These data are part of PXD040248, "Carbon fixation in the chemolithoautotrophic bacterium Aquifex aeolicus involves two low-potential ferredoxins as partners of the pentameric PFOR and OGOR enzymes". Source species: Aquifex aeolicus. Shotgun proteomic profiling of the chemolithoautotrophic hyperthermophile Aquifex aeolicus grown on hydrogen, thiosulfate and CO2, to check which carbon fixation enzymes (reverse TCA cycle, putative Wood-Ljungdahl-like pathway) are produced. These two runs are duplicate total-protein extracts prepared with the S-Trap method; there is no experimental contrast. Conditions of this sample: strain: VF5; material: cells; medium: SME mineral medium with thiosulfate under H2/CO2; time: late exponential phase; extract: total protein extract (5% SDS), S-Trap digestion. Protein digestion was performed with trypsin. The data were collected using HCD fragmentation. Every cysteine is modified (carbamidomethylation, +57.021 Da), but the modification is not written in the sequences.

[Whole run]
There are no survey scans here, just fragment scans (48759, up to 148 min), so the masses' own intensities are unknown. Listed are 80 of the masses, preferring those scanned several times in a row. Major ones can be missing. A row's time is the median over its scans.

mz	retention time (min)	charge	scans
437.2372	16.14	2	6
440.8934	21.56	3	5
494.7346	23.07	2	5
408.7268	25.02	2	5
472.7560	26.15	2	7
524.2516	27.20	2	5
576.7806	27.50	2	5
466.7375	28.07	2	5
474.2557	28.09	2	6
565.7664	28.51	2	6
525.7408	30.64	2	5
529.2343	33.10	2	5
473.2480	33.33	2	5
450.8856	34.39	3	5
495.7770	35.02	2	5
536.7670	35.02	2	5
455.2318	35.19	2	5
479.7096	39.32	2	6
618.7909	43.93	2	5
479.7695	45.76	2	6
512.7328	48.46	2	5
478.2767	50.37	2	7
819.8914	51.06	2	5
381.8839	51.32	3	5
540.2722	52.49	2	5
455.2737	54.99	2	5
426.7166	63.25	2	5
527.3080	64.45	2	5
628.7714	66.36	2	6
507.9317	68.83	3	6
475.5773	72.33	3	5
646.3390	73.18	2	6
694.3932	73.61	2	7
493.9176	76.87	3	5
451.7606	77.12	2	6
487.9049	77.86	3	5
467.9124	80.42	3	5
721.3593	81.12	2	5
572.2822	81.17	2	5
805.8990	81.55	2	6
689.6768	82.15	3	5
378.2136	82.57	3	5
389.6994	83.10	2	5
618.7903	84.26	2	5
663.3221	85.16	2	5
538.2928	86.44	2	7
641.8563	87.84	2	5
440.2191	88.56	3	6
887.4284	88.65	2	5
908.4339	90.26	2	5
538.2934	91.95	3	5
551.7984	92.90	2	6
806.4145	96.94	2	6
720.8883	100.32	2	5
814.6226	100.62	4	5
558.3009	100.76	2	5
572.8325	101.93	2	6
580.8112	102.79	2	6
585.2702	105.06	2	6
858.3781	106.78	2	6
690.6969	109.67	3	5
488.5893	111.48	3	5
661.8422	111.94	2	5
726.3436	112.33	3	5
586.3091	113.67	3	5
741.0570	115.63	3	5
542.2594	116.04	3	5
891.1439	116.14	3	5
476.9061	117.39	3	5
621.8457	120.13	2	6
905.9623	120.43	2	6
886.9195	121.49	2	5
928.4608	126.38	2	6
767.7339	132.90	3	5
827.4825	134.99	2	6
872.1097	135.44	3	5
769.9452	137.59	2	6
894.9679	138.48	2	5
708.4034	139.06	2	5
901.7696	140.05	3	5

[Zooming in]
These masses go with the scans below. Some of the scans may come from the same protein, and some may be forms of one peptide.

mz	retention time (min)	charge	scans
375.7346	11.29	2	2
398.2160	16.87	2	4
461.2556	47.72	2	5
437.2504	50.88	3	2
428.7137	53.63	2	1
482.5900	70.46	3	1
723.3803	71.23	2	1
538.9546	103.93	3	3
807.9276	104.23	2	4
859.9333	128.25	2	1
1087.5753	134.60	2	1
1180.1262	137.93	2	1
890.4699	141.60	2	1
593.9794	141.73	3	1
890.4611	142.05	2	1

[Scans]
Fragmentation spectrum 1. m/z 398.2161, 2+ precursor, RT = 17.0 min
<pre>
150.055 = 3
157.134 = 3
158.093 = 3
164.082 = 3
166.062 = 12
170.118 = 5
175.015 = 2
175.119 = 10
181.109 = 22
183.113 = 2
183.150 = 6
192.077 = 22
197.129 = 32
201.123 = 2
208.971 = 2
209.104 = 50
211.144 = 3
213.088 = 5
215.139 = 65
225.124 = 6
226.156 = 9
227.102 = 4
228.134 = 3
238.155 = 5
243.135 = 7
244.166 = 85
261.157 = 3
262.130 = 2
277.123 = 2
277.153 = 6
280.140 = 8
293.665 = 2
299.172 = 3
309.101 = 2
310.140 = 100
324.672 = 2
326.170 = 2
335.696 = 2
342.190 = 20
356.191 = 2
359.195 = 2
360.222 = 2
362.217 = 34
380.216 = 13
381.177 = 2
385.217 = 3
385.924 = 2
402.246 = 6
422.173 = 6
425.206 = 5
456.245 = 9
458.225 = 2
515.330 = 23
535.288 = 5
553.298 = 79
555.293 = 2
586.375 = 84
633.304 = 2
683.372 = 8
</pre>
Sequence: EIPPDPK
Confidence: secure
Source protein: Small ribosomal subunit protein uS7B (rpsG2, O66944) (or a close relative)
Fragment ions: 244.166 (y2) | 359.195 (y3) | 456.245 (y4) | 553.298 (y5) | 277.153 (y5++) | 243.135 (b2) | 226.156 (y2-H2O) | 535.288 (y5-H2O) | 225.124 (b2-H2O) | 215.139 (a2) | 310.140 (internal PPD)

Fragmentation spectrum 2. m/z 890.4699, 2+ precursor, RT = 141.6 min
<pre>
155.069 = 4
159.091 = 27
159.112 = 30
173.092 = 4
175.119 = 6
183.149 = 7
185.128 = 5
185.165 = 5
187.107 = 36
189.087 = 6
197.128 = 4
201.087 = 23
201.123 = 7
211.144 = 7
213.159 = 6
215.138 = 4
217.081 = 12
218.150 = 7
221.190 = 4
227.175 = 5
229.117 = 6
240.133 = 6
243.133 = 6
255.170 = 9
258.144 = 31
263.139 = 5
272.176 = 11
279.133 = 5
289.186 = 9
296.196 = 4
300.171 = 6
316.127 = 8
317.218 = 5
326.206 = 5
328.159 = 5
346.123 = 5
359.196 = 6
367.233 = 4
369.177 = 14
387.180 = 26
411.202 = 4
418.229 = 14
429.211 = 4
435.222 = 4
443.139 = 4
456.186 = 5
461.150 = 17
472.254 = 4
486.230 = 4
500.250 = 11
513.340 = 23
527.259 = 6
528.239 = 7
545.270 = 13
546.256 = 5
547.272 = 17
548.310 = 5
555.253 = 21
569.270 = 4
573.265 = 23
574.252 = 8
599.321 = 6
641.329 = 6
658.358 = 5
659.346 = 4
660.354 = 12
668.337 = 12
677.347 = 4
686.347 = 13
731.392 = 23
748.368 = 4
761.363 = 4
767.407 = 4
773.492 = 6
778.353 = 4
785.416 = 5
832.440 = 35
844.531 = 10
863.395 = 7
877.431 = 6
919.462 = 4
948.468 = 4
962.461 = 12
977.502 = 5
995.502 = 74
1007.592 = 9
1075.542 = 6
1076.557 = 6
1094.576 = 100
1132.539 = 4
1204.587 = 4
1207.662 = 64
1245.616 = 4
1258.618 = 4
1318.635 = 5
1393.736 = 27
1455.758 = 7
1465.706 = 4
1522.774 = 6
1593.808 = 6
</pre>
Sequence: SVAEWIVYTALEEAAK
Confidence: probable
Source protein: Small ribosomal subunit protein uS7B (rpsG2, O66944) (or a close relative)
Fragment ions: 218.150 (y2) | 289.186 (y3) | 418.229 (y4) | 547.272 (y5) | 660.354 (y6) | 731.392 (y7) | 832.440 (y8) | 995.502 (y9) | 1094.576 (y10) | 1207.662 (y11) | 1393.736 (y12) | 1522.774 (y13) | 1593.808 (y14) | 187.107 (b2) | 258.144 (b3) | 573.265 (b5) | 686.347 (b6) | 785.416 (b7) | 201.123 (y2-NH3) | 1076.557 (y10-H2O) | 240.133 (b3-H2O) | 369.177 (b4-H2O) | 555.253 (b5-H2O) | 668.337 (b6-H2O) | 767.407 (b7-H2O) | 159.112 (a2) | 545.270 (a5) | 658.358 (a6) | 173.092 (internal TA) | 185.128 (internal AL) | 185.165 (internal IV-CO) | 201.087 (internal AE) | 213.159 (internal IV) | 215.138 (internal LE-CO) | 243.133 (internal LE) | 263.139 (internal VY) | 272.176 (internal WI-CO) | 300.171 (internal WI) | 316.127 (internal EW) | 411.202 (internal EWI-H2O) | 429.211 (internal EWI) | 435.222 (internal VYTA) | 486.230 (internal VAEW) | 500.250 (internal AEWI) | 159.091 (imm W)

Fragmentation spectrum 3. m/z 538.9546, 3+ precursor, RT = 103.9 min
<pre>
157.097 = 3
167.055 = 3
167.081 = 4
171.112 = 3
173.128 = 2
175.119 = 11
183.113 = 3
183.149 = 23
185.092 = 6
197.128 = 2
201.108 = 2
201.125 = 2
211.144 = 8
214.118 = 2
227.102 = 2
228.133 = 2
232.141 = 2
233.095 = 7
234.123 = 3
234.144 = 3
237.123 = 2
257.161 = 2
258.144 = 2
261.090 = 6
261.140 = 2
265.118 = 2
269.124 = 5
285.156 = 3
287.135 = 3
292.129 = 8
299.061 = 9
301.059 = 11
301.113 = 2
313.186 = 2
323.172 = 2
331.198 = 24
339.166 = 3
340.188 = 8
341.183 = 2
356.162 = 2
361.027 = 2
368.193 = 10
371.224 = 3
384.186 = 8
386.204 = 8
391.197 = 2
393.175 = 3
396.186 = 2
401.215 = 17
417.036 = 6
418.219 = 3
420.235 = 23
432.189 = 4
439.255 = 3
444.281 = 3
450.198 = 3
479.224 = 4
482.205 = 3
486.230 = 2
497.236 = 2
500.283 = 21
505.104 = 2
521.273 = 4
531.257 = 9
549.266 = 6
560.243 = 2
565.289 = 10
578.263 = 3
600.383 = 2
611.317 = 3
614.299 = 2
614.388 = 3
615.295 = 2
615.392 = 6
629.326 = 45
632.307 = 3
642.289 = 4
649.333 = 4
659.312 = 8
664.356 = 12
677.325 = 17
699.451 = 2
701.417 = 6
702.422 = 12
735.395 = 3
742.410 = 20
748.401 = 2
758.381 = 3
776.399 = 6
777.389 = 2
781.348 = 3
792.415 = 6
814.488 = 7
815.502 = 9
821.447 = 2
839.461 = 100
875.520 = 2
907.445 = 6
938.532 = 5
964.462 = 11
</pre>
Sequence: VGGATYQVPIEVPER
Confidence: secure
Source protein: Small ribosomal subunit protein uS7B (rpsG2, O66944) (or a close relative)
Fragment ions: 175.119 (y1) | 401.215 (y3) | 201.108 (y3++) | 500.283 (y4) | 629.326 (y5) | 742.410 (y6) | 839.461 (y7) | 420.235 (y7++) | 938.532 (y8) | 157.097 (b2) | 214.118 (b3) | 285.156 (b4) | 386.204 (b5) | 549.266 (b6) | 677.325 (b7) | 776.399 (b8) | 287.135 (y2-NH3) | 384.186 (y3-NH3) | 611.317 (y5-H2O) | 821.447 (y7-H2O) | 368.193 (b5-H2O) | 531.257 (b6-H2O) | 659.312 (b7-H2O) | 257.161 (a4) | 521.273 (a6) | 649.333 (a7) | 748.401 (a8) | 183.149 (internal PI-CO) | 197.128 (internal VP) | 211.144 (internal PI) | 227.102 (internal PE) | 228.133 (internal QV) | 237.123 (internal TY-CO) | 265.118 (internal TY) | 292.129 (internal YQ) | 340.188 (internal PIE) | 391.197 (internal YQV) | 393.175 (internal TYQ) | 439.255 (internal VPIE)

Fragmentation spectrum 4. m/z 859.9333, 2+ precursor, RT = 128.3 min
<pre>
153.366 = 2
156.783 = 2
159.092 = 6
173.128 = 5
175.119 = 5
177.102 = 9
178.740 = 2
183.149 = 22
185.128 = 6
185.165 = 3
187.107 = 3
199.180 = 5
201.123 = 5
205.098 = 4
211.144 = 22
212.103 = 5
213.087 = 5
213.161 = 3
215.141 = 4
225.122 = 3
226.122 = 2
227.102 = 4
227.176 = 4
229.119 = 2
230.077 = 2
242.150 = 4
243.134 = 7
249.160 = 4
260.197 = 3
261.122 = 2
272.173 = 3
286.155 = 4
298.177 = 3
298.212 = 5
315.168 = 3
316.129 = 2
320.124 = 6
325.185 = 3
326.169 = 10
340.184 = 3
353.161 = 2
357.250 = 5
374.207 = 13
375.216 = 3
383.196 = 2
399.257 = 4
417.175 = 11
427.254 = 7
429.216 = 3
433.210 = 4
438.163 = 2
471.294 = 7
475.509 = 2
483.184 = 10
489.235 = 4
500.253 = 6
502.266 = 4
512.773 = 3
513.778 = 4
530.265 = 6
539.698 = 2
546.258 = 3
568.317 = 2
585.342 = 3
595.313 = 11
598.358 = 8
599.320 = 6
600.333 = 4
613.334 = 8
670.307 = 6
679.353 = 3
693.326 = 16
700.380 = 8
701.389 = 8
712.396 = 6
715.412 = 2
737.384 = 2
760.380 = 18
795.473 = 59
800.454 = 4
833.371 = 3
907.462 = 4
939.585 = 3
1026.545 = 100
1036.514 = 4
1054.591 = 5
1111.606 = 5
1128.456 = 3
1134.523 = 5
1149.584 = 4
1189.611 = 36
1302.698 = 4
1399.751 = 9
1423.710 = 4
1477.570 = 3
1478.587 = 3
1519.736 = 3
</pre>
Sequence: GFDPIYPEVTENPLK
Confidence: secure
Source protein: Ribonucleoside-diphosphate reductase subunit beta (nrdB, O67475)
Fragment ions: 260.197 (y2) | 357.250 (y3) | 471.294 (y4) | 600.333 (y5) | 701.389 (y6) | 800.454 (y7) | 1026.545 (y9) | 513.778 (y9++) | 1189.611 (y10) | 595.313 (y10++) | 1302.698 (y11) | 1399.751 (y12) | 700.380 (y12++) | 205.098 (b2) | 320.124 (b3) | 417.175 (b4) | 530.265 (b5) | 693.326 (b6) | 177.102 (a2) | 502.266 (a5) | 325.185 (internal NPL) | 374.207 (internal PIY) | 489.235 (internal DPIY) | 670.307 (internal PEVTEN)

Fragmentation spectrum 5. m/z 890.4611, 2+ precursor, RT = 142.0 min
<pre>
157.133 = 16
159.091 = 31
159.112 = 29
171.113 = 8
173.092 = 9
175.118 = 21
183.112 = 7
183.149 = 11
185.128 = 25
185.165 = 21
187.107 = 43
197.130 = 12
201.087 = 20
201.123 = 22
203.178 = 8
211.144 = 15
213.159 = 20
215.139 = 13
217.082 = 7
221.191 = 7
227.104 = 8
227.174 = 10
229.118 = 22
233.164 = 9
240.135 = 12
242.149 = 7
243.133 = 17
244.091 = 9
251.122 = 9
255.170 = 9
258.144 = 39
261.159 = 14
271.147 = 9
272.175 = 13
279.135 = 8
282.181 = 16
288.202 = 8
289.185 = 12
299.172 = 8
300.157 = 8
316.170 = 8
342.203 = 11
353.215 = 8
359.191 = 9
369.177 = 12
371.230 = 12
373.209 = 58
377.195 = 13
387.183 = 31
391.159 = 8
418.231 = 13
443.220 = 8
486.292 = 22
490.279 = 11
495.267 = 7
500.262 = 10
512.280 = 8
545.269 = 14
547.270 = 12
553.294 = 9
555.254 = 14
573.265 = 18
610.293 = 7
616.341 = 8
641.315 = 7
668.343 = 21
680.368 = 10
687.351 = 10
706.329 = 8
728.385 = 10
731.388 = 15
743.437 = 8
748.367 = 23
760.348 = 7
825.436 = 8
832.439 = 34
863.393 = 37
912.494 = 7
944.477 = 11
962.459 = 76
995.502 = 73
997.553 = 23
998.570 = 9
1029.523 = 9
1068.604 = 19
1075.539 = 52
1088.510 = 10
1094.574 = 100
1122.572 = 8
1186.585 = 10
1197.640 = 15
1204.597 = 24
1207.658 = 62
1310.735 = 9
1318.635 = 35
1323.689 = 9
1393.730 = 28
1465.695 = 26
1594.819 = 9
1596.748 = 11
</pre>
Same precursor as scan 2 and at about the same time. Shared peaks include that scan's y4, y5, y7, y8, y9, y10, y11 and y12.
Sequence: SVAEWIVYTALEEAAK
Confidence: secure
Source protein: Small ribosomal subunit protein uS7B (rpsG2, O66944) (or a close relative)
Fragment ions: 289.185 (y3) | 418.231 (y4) | 547.270 (y5) | 731.388 (y7) | 832.439 (y8) | 995.502 (y9) | 1094.574 (y10) | 1207.658 (y11) | 1393.730 (y12) | 187.107 (b2) | 258.144 (b3) | 387.183 (b4) | 573.265 (b5) | 201.123 (y2-NH3) | 240.135 (b3-H2O) | 369.177 (b4-H2O) | 555.254 (b5-H2O) | 668.343 (b6-H2O) | 159.112 (a2) | 359.191 (a4) | 545.269 (a5) | 300.157 (internal VAE) | 159.091 (imm W)

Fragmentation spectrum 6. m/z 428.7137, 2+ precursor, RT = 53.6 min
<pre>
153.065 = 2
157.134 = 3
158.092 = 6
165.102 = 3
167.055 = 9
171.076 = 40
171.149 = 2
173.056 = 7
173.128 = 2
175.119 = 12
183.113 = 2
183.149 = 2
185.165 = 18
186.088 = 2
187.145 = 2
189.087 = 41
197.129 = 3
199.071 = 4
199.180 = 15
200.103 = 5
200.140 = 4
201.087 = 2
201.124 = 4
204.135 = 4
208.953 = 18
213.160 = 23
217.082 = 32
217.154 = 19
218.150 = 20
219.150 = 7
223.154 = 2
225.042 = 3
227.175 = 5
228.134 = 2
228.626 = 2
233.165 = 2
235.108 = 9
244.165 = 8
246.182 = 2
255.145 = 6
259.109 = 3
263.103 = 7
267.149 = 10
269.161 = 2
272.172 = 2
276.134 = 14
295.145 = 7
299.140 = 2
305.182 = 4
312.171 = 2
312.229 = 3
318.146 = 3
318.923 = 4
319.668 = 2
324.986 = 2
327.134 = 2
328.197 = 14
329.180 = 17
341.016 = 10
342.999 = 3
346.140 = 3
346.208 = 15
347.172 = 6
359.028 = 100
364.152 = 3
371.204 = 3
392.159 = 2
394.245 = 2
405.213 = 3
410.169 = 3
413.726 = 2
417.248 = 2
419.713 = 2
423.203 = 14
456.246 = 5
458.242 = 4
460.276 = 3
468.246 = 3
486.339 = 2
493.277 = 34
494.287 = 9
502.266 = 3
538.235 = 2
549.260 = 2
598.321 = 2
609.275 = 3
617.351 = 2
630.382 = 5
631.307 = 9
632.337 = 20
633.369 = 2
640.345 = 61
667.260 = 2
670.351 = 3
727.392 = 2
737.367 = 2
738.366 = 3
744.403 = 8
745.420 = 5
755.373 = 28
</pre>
Sequence: TDFFQAK
Confidence: secure
Source protein: Ribonucleoside-diphosphate reductase subunit beta (nrdB, O67475)
Fragment ions: 218.150 (y2) | 346.208 (y3) | 493.277 (y4) | 640.345 (y5) | 755.373 (y6) | 217.082 (b2) | 364.152 (b3) | 200.140 (y2-H2O) | 201.124 (y2-NH3) | 328.197 (y3-H2O) | 329.180 (y3-NH3) | 737.367 (y6-H2O) | 199.071 (b2-H2O) | 346.140 (b3-H2O) | 189.087 (a2) | 347.172 (internal FQA) | 410.169 (internal DFF) | 423.203 (internal FFQ)

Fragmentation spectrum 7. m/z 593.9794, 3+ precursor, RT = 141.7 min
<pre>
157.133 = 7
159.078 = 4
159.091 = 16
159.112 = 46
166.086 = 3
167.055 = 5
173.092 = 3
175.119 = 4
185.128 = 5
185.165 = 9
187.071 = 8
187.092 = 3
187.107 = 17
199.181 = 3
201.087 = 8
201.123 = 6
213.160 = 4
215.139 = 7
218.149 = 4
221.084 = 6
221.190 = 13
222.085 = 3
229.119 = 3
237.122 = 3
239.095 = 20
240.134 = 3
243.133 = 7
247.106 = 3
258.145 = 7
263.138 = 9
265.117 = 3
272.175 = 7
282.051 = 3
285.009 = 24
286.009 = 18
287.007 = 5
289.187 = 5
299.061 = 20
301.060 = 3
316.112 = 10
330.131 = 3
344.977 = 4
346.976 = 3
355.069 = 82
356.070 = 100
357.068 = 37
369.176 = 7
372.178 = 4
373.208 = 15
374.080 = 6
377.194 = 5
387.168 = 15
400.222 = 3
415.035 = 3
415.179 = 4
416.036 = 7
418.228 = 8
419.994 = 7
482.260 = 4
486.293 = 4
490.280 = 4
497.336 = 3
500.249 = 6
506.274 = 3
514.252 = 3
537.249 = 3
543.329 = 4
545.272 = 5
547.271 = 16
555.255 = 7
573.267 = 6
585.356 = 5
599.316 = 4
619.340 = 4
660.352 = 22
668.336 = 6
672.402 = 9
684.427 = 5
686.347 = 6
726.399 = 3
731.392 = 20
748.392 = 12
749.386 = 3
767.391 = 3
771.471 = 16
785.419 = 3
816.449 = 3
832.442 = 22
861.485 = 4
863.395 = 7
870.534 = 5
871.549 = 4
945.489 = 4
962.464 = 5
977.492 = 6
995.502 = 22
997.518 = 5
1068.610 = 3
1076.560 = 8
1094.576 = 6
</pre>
Same neutral mass as scan 5, at another charge and at about the same time. The peaks in common include that scan's b5, y3, y4, y5, y7, y8, y9 and y10.
Sequence: SVAEWIVYTALEEAAK
Confidence: secure
Source protein: Small ribosomal subunit protein uS7B (rpsG2, O66944) (or a close relative)
Fragment ions: 218.149 (y2) | 289.187 (y3) | 418.228 (y4) | 547.271 (y5) | 660.352 (y6) | 731.392 (y7) | 832.442 (y8) | 995.502 (y9) | 1094.576 (y10) | 187.107 (b2) | 258.145 (b3) | 573.267 (b5) | 686.347 (b6) | 785.419 (b7) | 201.123 (y2-NH3) | 400.222 (y4-H2O) | 977.492 (y9-H2O) | 1076.560 (y10-H2O) | 240.134 (b3-H2O) | 369.176 (b4-H2O) | 555.255 (b5-H2O) | 668.336 (b6-H2O) | 159.112 (a2) | 545.272 (a5) | 330.131 (internal EEA) | 372.178 (internal LEE) | 387.168 (internal AEW) | 500.249 (internal AEWI) | 159.091 (imm W)

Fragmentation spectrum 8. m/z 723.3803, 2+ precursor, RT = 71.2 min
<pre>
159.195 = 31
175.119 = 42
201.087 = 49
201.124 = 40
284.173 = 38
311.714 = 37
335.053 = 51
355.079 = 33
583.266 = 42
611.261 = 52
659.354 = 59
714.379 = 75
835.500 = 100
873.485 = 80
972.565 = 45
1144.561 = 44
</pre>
Sequence: EVNMHPVELLHK
Confidence: probable
Source protein: Small ribosomal subunit protein uS7B (rpsG2, O66944) (or a close relative)
Fragment ions: 284.173 (y2) | 835.500 (y7) | 972.565 (y8) | 611.261 (b5) | 1144.561 (b10-H2O) | 201.124 (a2) | 583.266 (a5) | 714.379 (precursor-H2O++)

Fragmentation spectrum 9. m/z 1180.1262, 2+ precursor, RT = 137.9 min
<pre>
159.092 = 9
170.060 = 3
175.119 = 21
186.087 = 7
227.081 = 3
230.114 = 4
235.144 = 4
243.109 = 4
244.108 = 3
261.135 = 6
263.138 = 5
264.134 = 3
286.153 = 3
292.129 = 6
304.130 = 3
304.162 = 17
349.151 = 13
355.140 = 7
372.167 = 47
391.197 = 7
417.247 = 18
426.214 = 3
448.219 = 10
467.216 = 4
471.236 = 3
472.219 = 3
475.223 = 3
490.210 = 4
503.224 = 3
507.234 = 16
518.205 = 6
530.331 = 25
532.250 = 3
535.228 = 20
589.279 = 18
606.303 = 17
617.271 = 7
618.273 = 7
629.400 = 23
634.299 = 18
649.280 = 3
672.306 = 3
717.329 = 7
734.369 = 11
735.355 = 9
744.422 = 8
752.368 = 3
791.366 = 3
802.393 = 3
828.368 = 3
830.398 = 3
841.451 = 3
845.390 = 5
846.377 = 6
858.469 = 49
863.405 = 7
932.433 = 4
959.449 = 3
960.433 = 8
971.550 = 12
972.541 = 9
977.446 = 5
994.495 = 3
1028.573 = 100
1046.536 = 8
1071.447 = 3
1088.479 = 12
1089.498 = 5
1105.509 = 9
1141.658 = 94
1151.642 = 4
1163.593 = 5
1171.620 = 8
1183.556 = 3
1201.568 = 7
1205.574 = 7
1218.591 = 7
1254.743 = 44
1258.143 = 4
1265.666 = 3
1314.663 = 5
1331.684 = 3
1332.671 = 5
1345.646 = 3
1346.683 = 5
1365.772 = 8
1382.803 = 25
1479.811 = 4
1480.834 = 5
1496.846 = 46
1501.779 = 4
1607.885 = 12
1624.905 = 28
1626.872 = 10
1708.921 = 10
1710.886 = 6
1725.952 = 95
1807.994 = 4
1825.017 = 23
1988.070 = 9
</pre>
Sequence: WGQYVTQNQILGINDVLIER
Confidence: secure
Source protein: Ribonucleoside-diphosphate reductase subunit beta (nrdB, O67475)
Fragment ions: 175.119 (y1) | 304.162 (y2) | 417.247 (y3) | 530.331 (y4) | 629.400 (y5) | 744.422 (y6) | 858.469 (y7) | 971.550 (y8) | 1028.573 (y9) | 1141.658 (y10) | 1254.743 (y11) | 1382.803 (y12) | 1496.846 (y13) | 1624.905 (y14) | 1725.952 (y15) | 1825.017 (y16) | 1988.070 (y17) | 244.108 (b2) | 372.167 (b3) | 535.228 (b4) | 634.299 (b5) | 863.405 (b7) | 977.446 (b8) | 1105.509 (b9) | 1218.591 (b10) | 1331.684 (b11) | 1501.779 (b13) | 286.153 (y2-H2O) | 1365.772 (y12-NH3) | 1479.811 (y13-NH3) | 1607.885 (y14-NH3) | 1708.921 (y15-NH3) | 1807.994 (y16-NH3) | 355.140 (b3-NH3) | 518.205 (b4-NH3) | 617.271 (b5-NH3) | 717.329 (b6-H2O) | 845.390 (b7-H2O) | 846.377 (b7-NH3) | 1088.479 (b9-NH3) | 1201.568 (b10-NH3) | 507.234 (a4) | 606.303 (a5) | 1171.620 (precursor-NH3++) | 186.087 (internal GQ) | 230.114 (internal TQ) | 235.144 (internal YV-CO) | 243.109 (internal QN) | 263.138 (internal YV) | 264.134 (internal QY-CO) | 292.129 (internal QY) | 349.151 (internal GQY) | 391.197 (internal QYV) | 448.219 (internal GQYV) | 472.219 (internal TQNQ) | 159.092 (imm W)

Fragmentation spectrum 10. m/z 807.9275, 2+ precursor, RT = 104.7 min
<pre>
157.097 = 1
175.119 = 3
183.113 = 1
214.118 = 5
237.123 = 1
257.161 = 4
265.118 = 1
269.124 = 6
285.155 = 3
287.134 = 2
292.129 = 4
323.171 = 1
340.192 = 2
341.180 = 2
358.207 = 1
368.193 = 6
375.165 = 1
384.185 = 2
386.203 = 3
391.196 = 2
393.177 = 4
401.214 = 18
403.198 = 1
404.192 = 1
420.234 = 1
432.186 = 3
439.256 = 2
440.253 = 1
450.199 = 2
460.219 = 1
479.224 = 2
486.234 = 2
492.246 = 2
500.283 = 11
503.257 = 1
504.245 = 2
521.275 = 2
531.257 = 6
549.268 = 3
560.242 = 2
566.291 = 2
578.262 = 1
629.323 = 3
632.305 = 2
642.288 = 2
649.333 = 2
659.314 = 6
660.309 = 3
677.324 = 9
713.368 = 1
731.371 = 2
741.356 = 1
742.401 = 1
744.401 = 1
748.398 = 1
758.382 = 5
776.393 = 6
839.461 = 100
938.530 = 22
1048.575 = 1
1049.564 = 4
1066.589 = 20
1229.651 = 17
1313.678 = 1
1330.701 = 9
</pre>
The same neutral mass as scan 3, at another charge. The peaks in common include that scan's b8, y1, y3, y4, y5, y7, y7++ and y8.
Sequence: VGGATYQVPIEVPER
Confidence: secure
Source protein: Small ribosomal subunit protein uS7B (rpsG2, O66944) (or a close relative)
Fragment ions: 175.119 (y1) | 401.214 (y3) | 500.283 (y4) | 629.323 (y5) | 839.461 (y7) | 420.234 (y7++) | 938.530 (y8) | 1066.589 (y9) | 1229.651 (y10) | 1330.701 (y11) | 157.097 (b2) | 214.118 (b3) | 285.155 (b4) | 386.203 (b5) | 549.268 (b6) | 677.324 (b7) | 776.393 (b8) | 287.134 (y2-NH3) | 384.185 (y3-NH3) | 1048.575 (y9-H2O) | 1049.564 (y9-NH3) | 1313.678 (y11-NH3) | 368.193 (b5-H2O) | 531.257 (b6-H2O) | 659.314 (b7-H2O) | 257.161 (a4) | 358.207 (a5) | 521.275 (a6) | 649.333 (a7) | 748.398 (a8) | 237.123 (internal TY-CO) | 265.118 (internal TY) | 292.129 (internal YQ) | 375.165 (internal TYQ-H2O) | 391.196 (internal YQV) | 393.177 (internal TYQ) | 439.256 (internal VPIE) | 492.246 (internal TYQV)

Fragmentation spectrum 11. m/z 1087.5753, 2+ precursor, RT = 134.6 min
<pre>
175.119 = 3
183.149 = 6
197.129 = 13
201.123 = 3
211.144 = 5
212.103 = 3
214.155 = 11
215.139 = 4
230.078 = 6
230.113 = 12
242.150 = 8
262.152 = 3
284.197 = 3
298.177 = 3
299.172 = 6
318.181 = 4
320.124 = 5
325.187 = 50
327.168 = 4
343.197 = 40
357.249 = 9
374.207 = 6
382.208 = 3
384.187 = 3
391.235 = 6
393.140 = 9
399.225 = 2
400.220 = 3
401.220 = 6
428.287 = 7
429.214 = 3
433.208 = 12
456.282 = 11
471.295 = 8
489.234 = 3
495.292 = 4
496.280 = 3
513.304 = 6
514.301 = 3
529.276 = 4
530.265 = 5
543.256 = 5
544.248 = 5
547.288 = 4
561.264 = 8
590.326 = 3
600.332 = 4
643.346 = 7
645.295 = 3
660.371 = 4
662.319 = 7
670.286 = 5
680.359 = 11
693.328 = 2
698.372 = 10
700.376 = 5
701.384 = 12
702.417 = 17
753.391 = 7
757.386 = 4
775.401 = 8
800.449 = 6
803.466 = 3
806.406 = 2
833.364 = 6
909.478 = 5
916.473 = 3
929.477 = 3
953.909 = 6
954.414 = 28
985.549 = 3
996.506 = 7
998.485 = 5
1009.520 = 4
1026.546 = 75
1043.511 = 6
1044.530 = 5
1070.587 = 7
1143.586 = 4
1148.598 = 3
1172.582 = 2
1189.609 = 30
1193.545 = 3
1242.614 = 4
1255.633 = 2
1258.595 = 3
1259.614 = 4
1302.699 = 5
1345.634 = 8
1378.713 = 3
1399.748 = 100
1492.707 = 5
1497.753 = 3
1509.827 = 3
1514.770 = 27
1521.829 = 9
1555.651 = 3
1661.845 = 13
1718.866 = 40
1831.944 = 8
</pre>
Compared with scan 4, the neutral mass is about 455.28 Da heavier. The peaks in common include scan 4's y5, y6, y7, y9, y10, y11, y12 and y12++. Shifted by that mass: that scan's b2 to 660.371 (b6 here), b3 to 775.401 (b7 here), b6 to 1148.598 (b10 here).
Sequence: ITQIGFDPIYPEVTENPLK
Confidence: secure
Source protein: Ribonucleoside-diphosphate reductase subunit beta (nrdB, O67475)
Fragment ions: 357.249 (y3) | 471.295 (y4) | 600.332 (y5) | 701.384 (y6) | 800.449 (y7) | 1026.546 (y9) | 1189.609 (y10) | 1302.699 (y11) | 1399.748 (y12) | 700.376 (y12++) | 1514.770 (y13) | 1661.845 (y14) | 1718.866 (y15) | 1831.944 (y16) | 916.473 (y16++) | 215.139 (b2) | 343.197 (b3) | 456.282 (b4) | 513.304 (b5) | 660.371 (b6) | 775.401 (b7) | 1148.598 (b10) | 1009.520 (y9-NH3) | 1172.582 (y10-NH3) | 1497.753 (y13-NH3) | 197.129 (b2-H2O) | 325.187 (b3-H2O) | 495.292 (b5-H2O) | 496.280 (b5-NH3) | 643.346 (b6-NH3) | 757.386 (b7-H2O) | 428.287 (a4) | 183.149 (internal PI-CO) | 201.123 (internal VT) | 211.144 (internal PI) | 212.103 (internal NP) | 214.155 (internal QI-CO) | 230.113 (internal TQ) | 242.150 (internal QI) | 299.172 (internal QIG) | 318.181 (internal IGF) | 320.124 (internal GFD) | 374.207 (internal PIY) | 400.220 (internal TQIG) | 433.208 (internal IGFD) | 489.234 (internal DPIY)

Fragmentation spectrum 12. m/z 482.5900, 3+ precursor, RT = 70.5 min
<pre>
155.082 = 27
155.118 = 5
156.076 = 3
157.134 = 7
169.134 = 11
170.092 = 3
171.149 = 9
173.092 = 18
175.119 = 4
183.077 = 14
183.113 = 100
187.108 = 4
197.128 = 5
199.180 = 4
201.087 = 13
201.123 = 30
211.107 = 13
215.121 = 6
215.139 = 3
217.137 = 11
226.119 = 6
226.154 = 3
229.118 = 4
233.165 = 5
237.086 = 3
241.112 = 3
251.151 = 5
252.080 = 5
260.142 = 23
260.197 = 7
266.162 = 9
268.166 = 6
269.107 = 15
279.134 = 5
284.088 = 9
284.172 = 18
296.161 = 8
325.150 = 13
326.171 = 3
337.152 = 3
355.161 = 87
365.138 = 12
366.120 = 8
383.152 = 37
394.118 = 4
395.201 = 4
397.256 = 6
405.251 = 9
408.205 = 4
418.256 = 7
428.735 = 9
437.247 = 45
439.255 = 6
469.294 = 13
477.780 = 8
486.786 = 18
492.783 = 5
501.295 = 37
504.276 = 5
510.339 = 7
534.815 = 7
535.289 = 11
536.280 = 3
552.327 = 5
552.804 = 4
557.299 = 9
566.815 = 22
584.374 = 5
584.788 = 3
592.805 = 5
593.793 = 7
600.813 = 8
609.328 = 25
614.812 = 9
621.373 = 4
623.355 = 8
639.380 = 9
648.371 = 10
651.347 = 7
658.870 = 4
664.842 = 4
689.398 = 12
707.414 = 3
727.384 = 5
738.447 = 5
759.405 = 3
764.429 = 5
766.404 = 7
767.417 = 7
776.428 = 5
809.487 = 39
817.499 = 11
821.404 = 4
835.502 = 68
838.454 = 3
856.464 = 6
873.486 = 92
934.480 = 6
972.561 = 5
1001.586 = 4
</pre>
The same neutral mass as scan 8, in a different charge state. Recurring here: that scan's y2, y7 and y8.
Sequence: EVNMHPVELLHK
Confidence: secure
Source protein: Small ribosomal subunit protein uS7B (rpsG2, O66944) (or a close relative)
Fragment ions: 284.172 (y2) | 397.256 (y3) | 510.339 (y4) | 639.380 (y5) | 738.447 (y6) | 835.502 (y7) | 418.256 (y7++) | 972.561 (y8) | 486.786 (y8++) | 609.328 (y10++) | 658.870 (y11++) | 229.118 (b2) | 266.162 (y2-H2O) | 621.373 (y5-H2O) | 817.499 (y7-H2O) | 477.780 (y8-H2O++) | 600.813 (y10-NH3++) | 211.107 (b2-H2O) | 325.150 (b3-H2O) | 201.123 (a2) | 326.171 (internal PVE) | 383.152 (internal NMH) | 439.255 (internal PVEL) | 689.398 (internal PVELLH)
Another precursor seems to contribute: EAIMKPQLM[Oxidation]QLK/3 at m/z 482.60, with 201.087 (b2) | 260.197 (y2) | 535.289 (y4) | 648.371 (y5) | 776.428 (y6) | 873.486 (y7) | 1001.586 (y8)

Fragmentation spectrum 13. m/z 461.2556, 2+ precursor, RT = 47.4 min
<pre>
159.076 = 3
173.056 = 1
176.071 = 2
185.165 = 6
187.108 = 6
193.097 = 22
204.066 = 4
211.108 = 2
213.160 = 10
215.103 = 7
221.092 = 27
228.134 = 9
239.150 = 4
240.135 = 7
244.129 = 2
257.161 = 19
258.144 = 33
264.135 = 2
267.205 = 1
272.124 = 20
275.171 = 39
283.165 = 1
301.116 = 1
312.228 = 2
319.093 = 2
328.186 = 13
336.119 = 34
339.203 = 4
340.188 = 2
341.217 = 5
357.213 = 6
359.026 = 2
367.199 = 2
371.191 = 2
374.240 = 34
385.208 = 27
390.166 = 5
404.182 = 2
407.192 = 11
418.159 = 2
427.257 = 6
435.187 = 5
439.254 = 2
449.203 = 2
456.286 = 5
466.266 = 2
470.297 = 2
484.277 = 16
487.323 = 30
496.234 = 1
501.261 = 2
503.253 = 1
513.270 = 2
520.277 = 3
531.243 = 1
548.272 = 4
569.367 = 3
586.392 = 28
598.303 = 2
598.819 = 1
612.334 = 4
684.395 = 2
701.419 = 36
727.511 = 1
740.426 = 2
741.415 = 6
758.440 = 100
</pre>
Sequence: YGDVLVQK
Confidence: secure
Source protein: Small ribosomal subunit protein uS7B (rpsG2, O66944) (or a close relative)
Fragment ions: 275.171 (y2) | 374.240 (y3) | 487.323 (y4) | 586.392 (y5) | 701.419 (y6) | 758.440 (y7) | 221.092 (b2) | 336.119 (b3) | 435.187 (b4) | 548.272 (b5) | 257.161 (y2-H2O) | 258.144 (y2-NH3) | 357.213 (y3-NH3) | 470.297 (y4-NH3) | 569.367 (y5-NH3) | 684.395 (y6-NH3) | 740.426 (y7-H2O) | 741.415 (y7-NH3) | 193.097 (a2) | 407.192 (a4) | 520.277 (a5) | 173.056 (internal GD) | 185.165 (internal VL-CO) | 187.108 (internal DV-CO) | 213.160 (internal VL) | 215.103 (internal DV) | 228.134 (internal VQ) | 272.124 (internal GDV) | 312.228 (internal VLV) | 328.186 (internal DVL) | 341.217 (internal LVQ) | 385.208 (internal GDVL) | 427.257 (internal DVLV)

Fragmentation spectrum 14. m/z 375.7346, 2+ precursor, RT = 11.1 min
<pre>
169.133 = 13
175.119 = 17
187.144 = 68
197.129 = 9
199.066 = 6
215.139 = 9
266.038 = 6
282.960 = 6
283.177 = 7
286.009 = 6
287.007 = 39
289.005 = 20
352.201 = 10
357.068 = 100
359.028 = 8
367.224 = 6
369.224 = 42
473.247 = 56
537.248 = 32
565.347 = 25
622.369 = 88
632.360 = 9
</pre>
Sequence: KGPVPPR
Confidence: secure
Source protein: Small ribosomal subunit protein uS7B (rpsG2, O66944) (or a close relative)
Fragment ions: 175.119 (y1) | 369.224 (y3) | 565.347 (y5) | 622.369 (y6) | 283.177 (b3) | 352.201 (y3-NH3) | 367.224 (precursor-NH3++)

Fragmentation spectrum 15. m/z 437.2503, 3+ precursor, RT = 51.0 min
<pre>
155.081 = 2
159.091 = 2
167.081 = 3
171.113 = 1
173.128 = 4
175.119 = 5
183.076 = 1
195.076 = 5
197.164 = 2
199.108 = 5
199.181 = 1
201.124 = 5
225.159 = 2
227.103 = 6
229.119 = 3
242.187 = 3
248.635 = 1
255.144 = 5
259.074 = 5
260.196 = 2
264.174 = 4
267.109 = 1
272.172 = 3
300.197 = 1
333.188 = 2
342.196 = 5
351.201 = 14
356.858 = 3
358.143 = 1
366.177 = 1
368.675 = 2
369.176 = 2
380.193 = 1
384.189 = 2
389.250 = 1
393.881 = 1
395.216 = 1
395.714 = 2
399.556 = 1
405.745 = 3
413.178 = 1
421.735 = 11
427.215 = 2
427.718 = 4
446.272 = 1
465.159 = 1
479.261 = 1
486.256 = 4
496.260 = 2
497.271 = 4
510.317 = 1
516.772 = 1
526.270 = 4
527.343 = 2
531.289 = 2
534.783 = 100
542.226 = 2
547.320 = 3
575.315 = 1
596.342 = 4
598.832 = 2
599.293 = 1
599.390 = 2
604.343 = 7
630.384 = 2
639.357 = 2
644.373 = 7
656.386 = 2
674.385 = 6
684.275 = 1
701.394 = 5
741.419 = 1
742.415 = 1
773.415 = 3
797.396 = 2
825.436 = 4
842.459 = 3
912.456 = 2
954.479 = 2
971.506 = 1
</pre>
Sequence: LKPEWEVRPR
Confidence: secure
Source protein: Small ribosomal subunit protein uS7B (rpsG2, O66944)
Fragment ions: 175.119 (y1) | 272.172 (y2) | 527.343 (y4) | 264.174 (y4++) | 656.386 (y5) | 842.459 (y6) | 421.735 (y6++) | 971.506 (y7) | 486.256 (y7++) | 534.783 (y8++) | 356.858 (y8+++) | 598.832 (y9++) | 399.556 (y9+++) | 242.187 (b2) | 255.144 (y2-NH3) | 510.317 (y4-NH3) | 639.357 (y5-NH3) | 825.436 (y6-NH3) | 954.479 (y7-NH3) | 526.270 (y8-NH3++) | 225.159 (b2-NH3) | 199.108 (internal PE-CO) | 201.124 (internal EV-CO) | 227.103 (internal PE) | 229.119 (internal EV) | 542.226 (internal PEWE) | 797.396 (internal PEWEVR) | 159.091 (imm W)

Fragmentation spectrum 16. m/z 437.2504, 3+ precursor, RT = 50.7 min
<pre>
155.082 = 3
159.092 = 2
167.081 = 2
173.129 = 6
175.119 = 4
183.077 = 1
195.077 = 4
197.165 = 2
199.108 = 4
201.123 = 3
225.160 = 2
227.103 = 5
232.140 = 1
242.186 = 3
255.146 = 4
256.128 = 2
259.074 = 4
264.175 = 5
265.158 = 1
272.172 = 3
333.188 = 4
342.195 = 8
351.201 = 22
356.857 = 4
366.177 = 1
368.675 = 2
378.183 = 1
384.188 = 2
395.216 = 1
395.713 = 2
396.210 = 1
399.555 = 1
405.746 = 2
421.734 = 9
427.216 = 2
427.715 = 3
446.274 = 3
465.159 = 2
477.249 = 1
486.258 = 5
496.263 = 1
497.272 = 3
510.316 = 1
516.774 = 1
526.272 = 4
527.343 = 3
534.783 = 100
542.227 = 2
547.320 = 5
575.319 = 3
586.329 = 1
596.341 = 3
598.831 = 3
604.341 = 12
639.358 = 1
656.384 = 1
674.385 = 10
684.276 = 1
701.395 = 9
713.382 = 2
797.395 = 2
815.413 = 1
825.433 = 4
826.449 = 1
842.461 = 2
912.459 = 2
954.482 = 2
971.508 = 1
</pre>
The same precursor as scan 15 and at about the same time. Recurring here: that scan's y6, y6++, y7, y7++, y8++, y8+++, y9++ and y9+++.
Sequence: LKPEWEVRPR
Confidence: secure
Source protein: Small ribosomal subunit protein uS7B (rpsG2, O66944)
Fragment ions: 175.119 (y1) | 272.172 (y2) | 527.343 (y4) | 264.175 (y4++) | 656.384 (y5) | 842.461 (y6) | 421.734 (y6++) | 971.508 (y7) | 486.258 (y7++) | 534.783 (y8++) | 356.857 (y8+++) | 598.831 (y9++) | 399.555 (y9+++) | 242.186 (b2) | 255.146 (y2-NH3) | 510.316 (y4-NH3) | 639.358 (y5-NH3) | 825.433 (y6-NH3) | 954.482 (y7-NH3) | 477.249 (y7-H2O++) | 526.272 (y8-NH3++) | 225.160 (b2-NH3) | 199.108 (internal PE-CO) | 227.103 (internal PE) | 542.227 (internal PEWE) | 797.395 (internal PEWEVR) | 159.092 (imm W)
Another precursor seems to contribute: GLPGTITGR/2 at m/z 436.25, with 232.140 (y2) | 333.188 (y3) | 446.274 (y4) | 547.320 (y5) | 604.341 (y6) | 701.395 (y7)

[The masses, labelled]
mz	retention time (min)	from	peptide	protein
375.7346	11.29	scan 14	KGPVPPR	rpsG2 (or a close relative)
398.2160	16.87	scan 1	EIPPDPK	rpsG2 (or a close relative)
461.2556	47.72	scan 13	YGDVLVQK	rpsG2 (or a close relative)
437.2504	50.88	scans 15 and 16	LKPEWEVRPR	rpsG2
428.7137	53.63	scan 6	TDFFQAK	nrdB
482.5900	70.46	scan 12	EVNMHPVELLHK	rpsG2 (or a close relative)
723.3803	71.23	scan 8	EVNMHPVELLHK	rpsG2 (or a close relative)
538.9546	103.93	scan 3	VGGATYQVPIEVPER	rpsG2 (or a close relative)
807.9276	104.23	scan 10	VGGATYQVPIEVPER	rpsG2 (or a close relative)
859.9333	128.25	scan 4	GFDPIYPEVTENPLK	nrdB
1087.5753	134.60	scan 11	ITQIGFDPIYPEVTENPLK	nrdB
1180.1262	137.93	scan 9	WGQYVTQNQILGINDVLIER	nrdB
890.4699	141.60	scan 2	SVAEWIVYTALEEAAK	rpsG2 (or a close relative)
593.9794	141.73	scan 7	SVAEWIVYTALEEAAK	rpsG2 (or a close relative)
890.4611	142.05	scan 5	SVAEWIVYTALEEAAK	rpsG2 (or a close relative)

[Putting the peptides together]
- Scans 1, 2, 3, 5, 7, 8, 10, 12, 13, 14, 15 and 16: 7 peptides of Small ribosomal subunit protein uS7B (rpsG2, O66944). These scans cover residues 4-25, 37-64, 69-78 and 80-94 of its 160 residues. 6 of the peptides could also come from a close relative.
- Scans 4, 6, 9 and 11: 4 peptides of Ribonucleoside-diphosphate reductase subunit beta (nrdB, O67475). These scans cover residues 618-637, 647-665 and 678-684 of its 696 residues.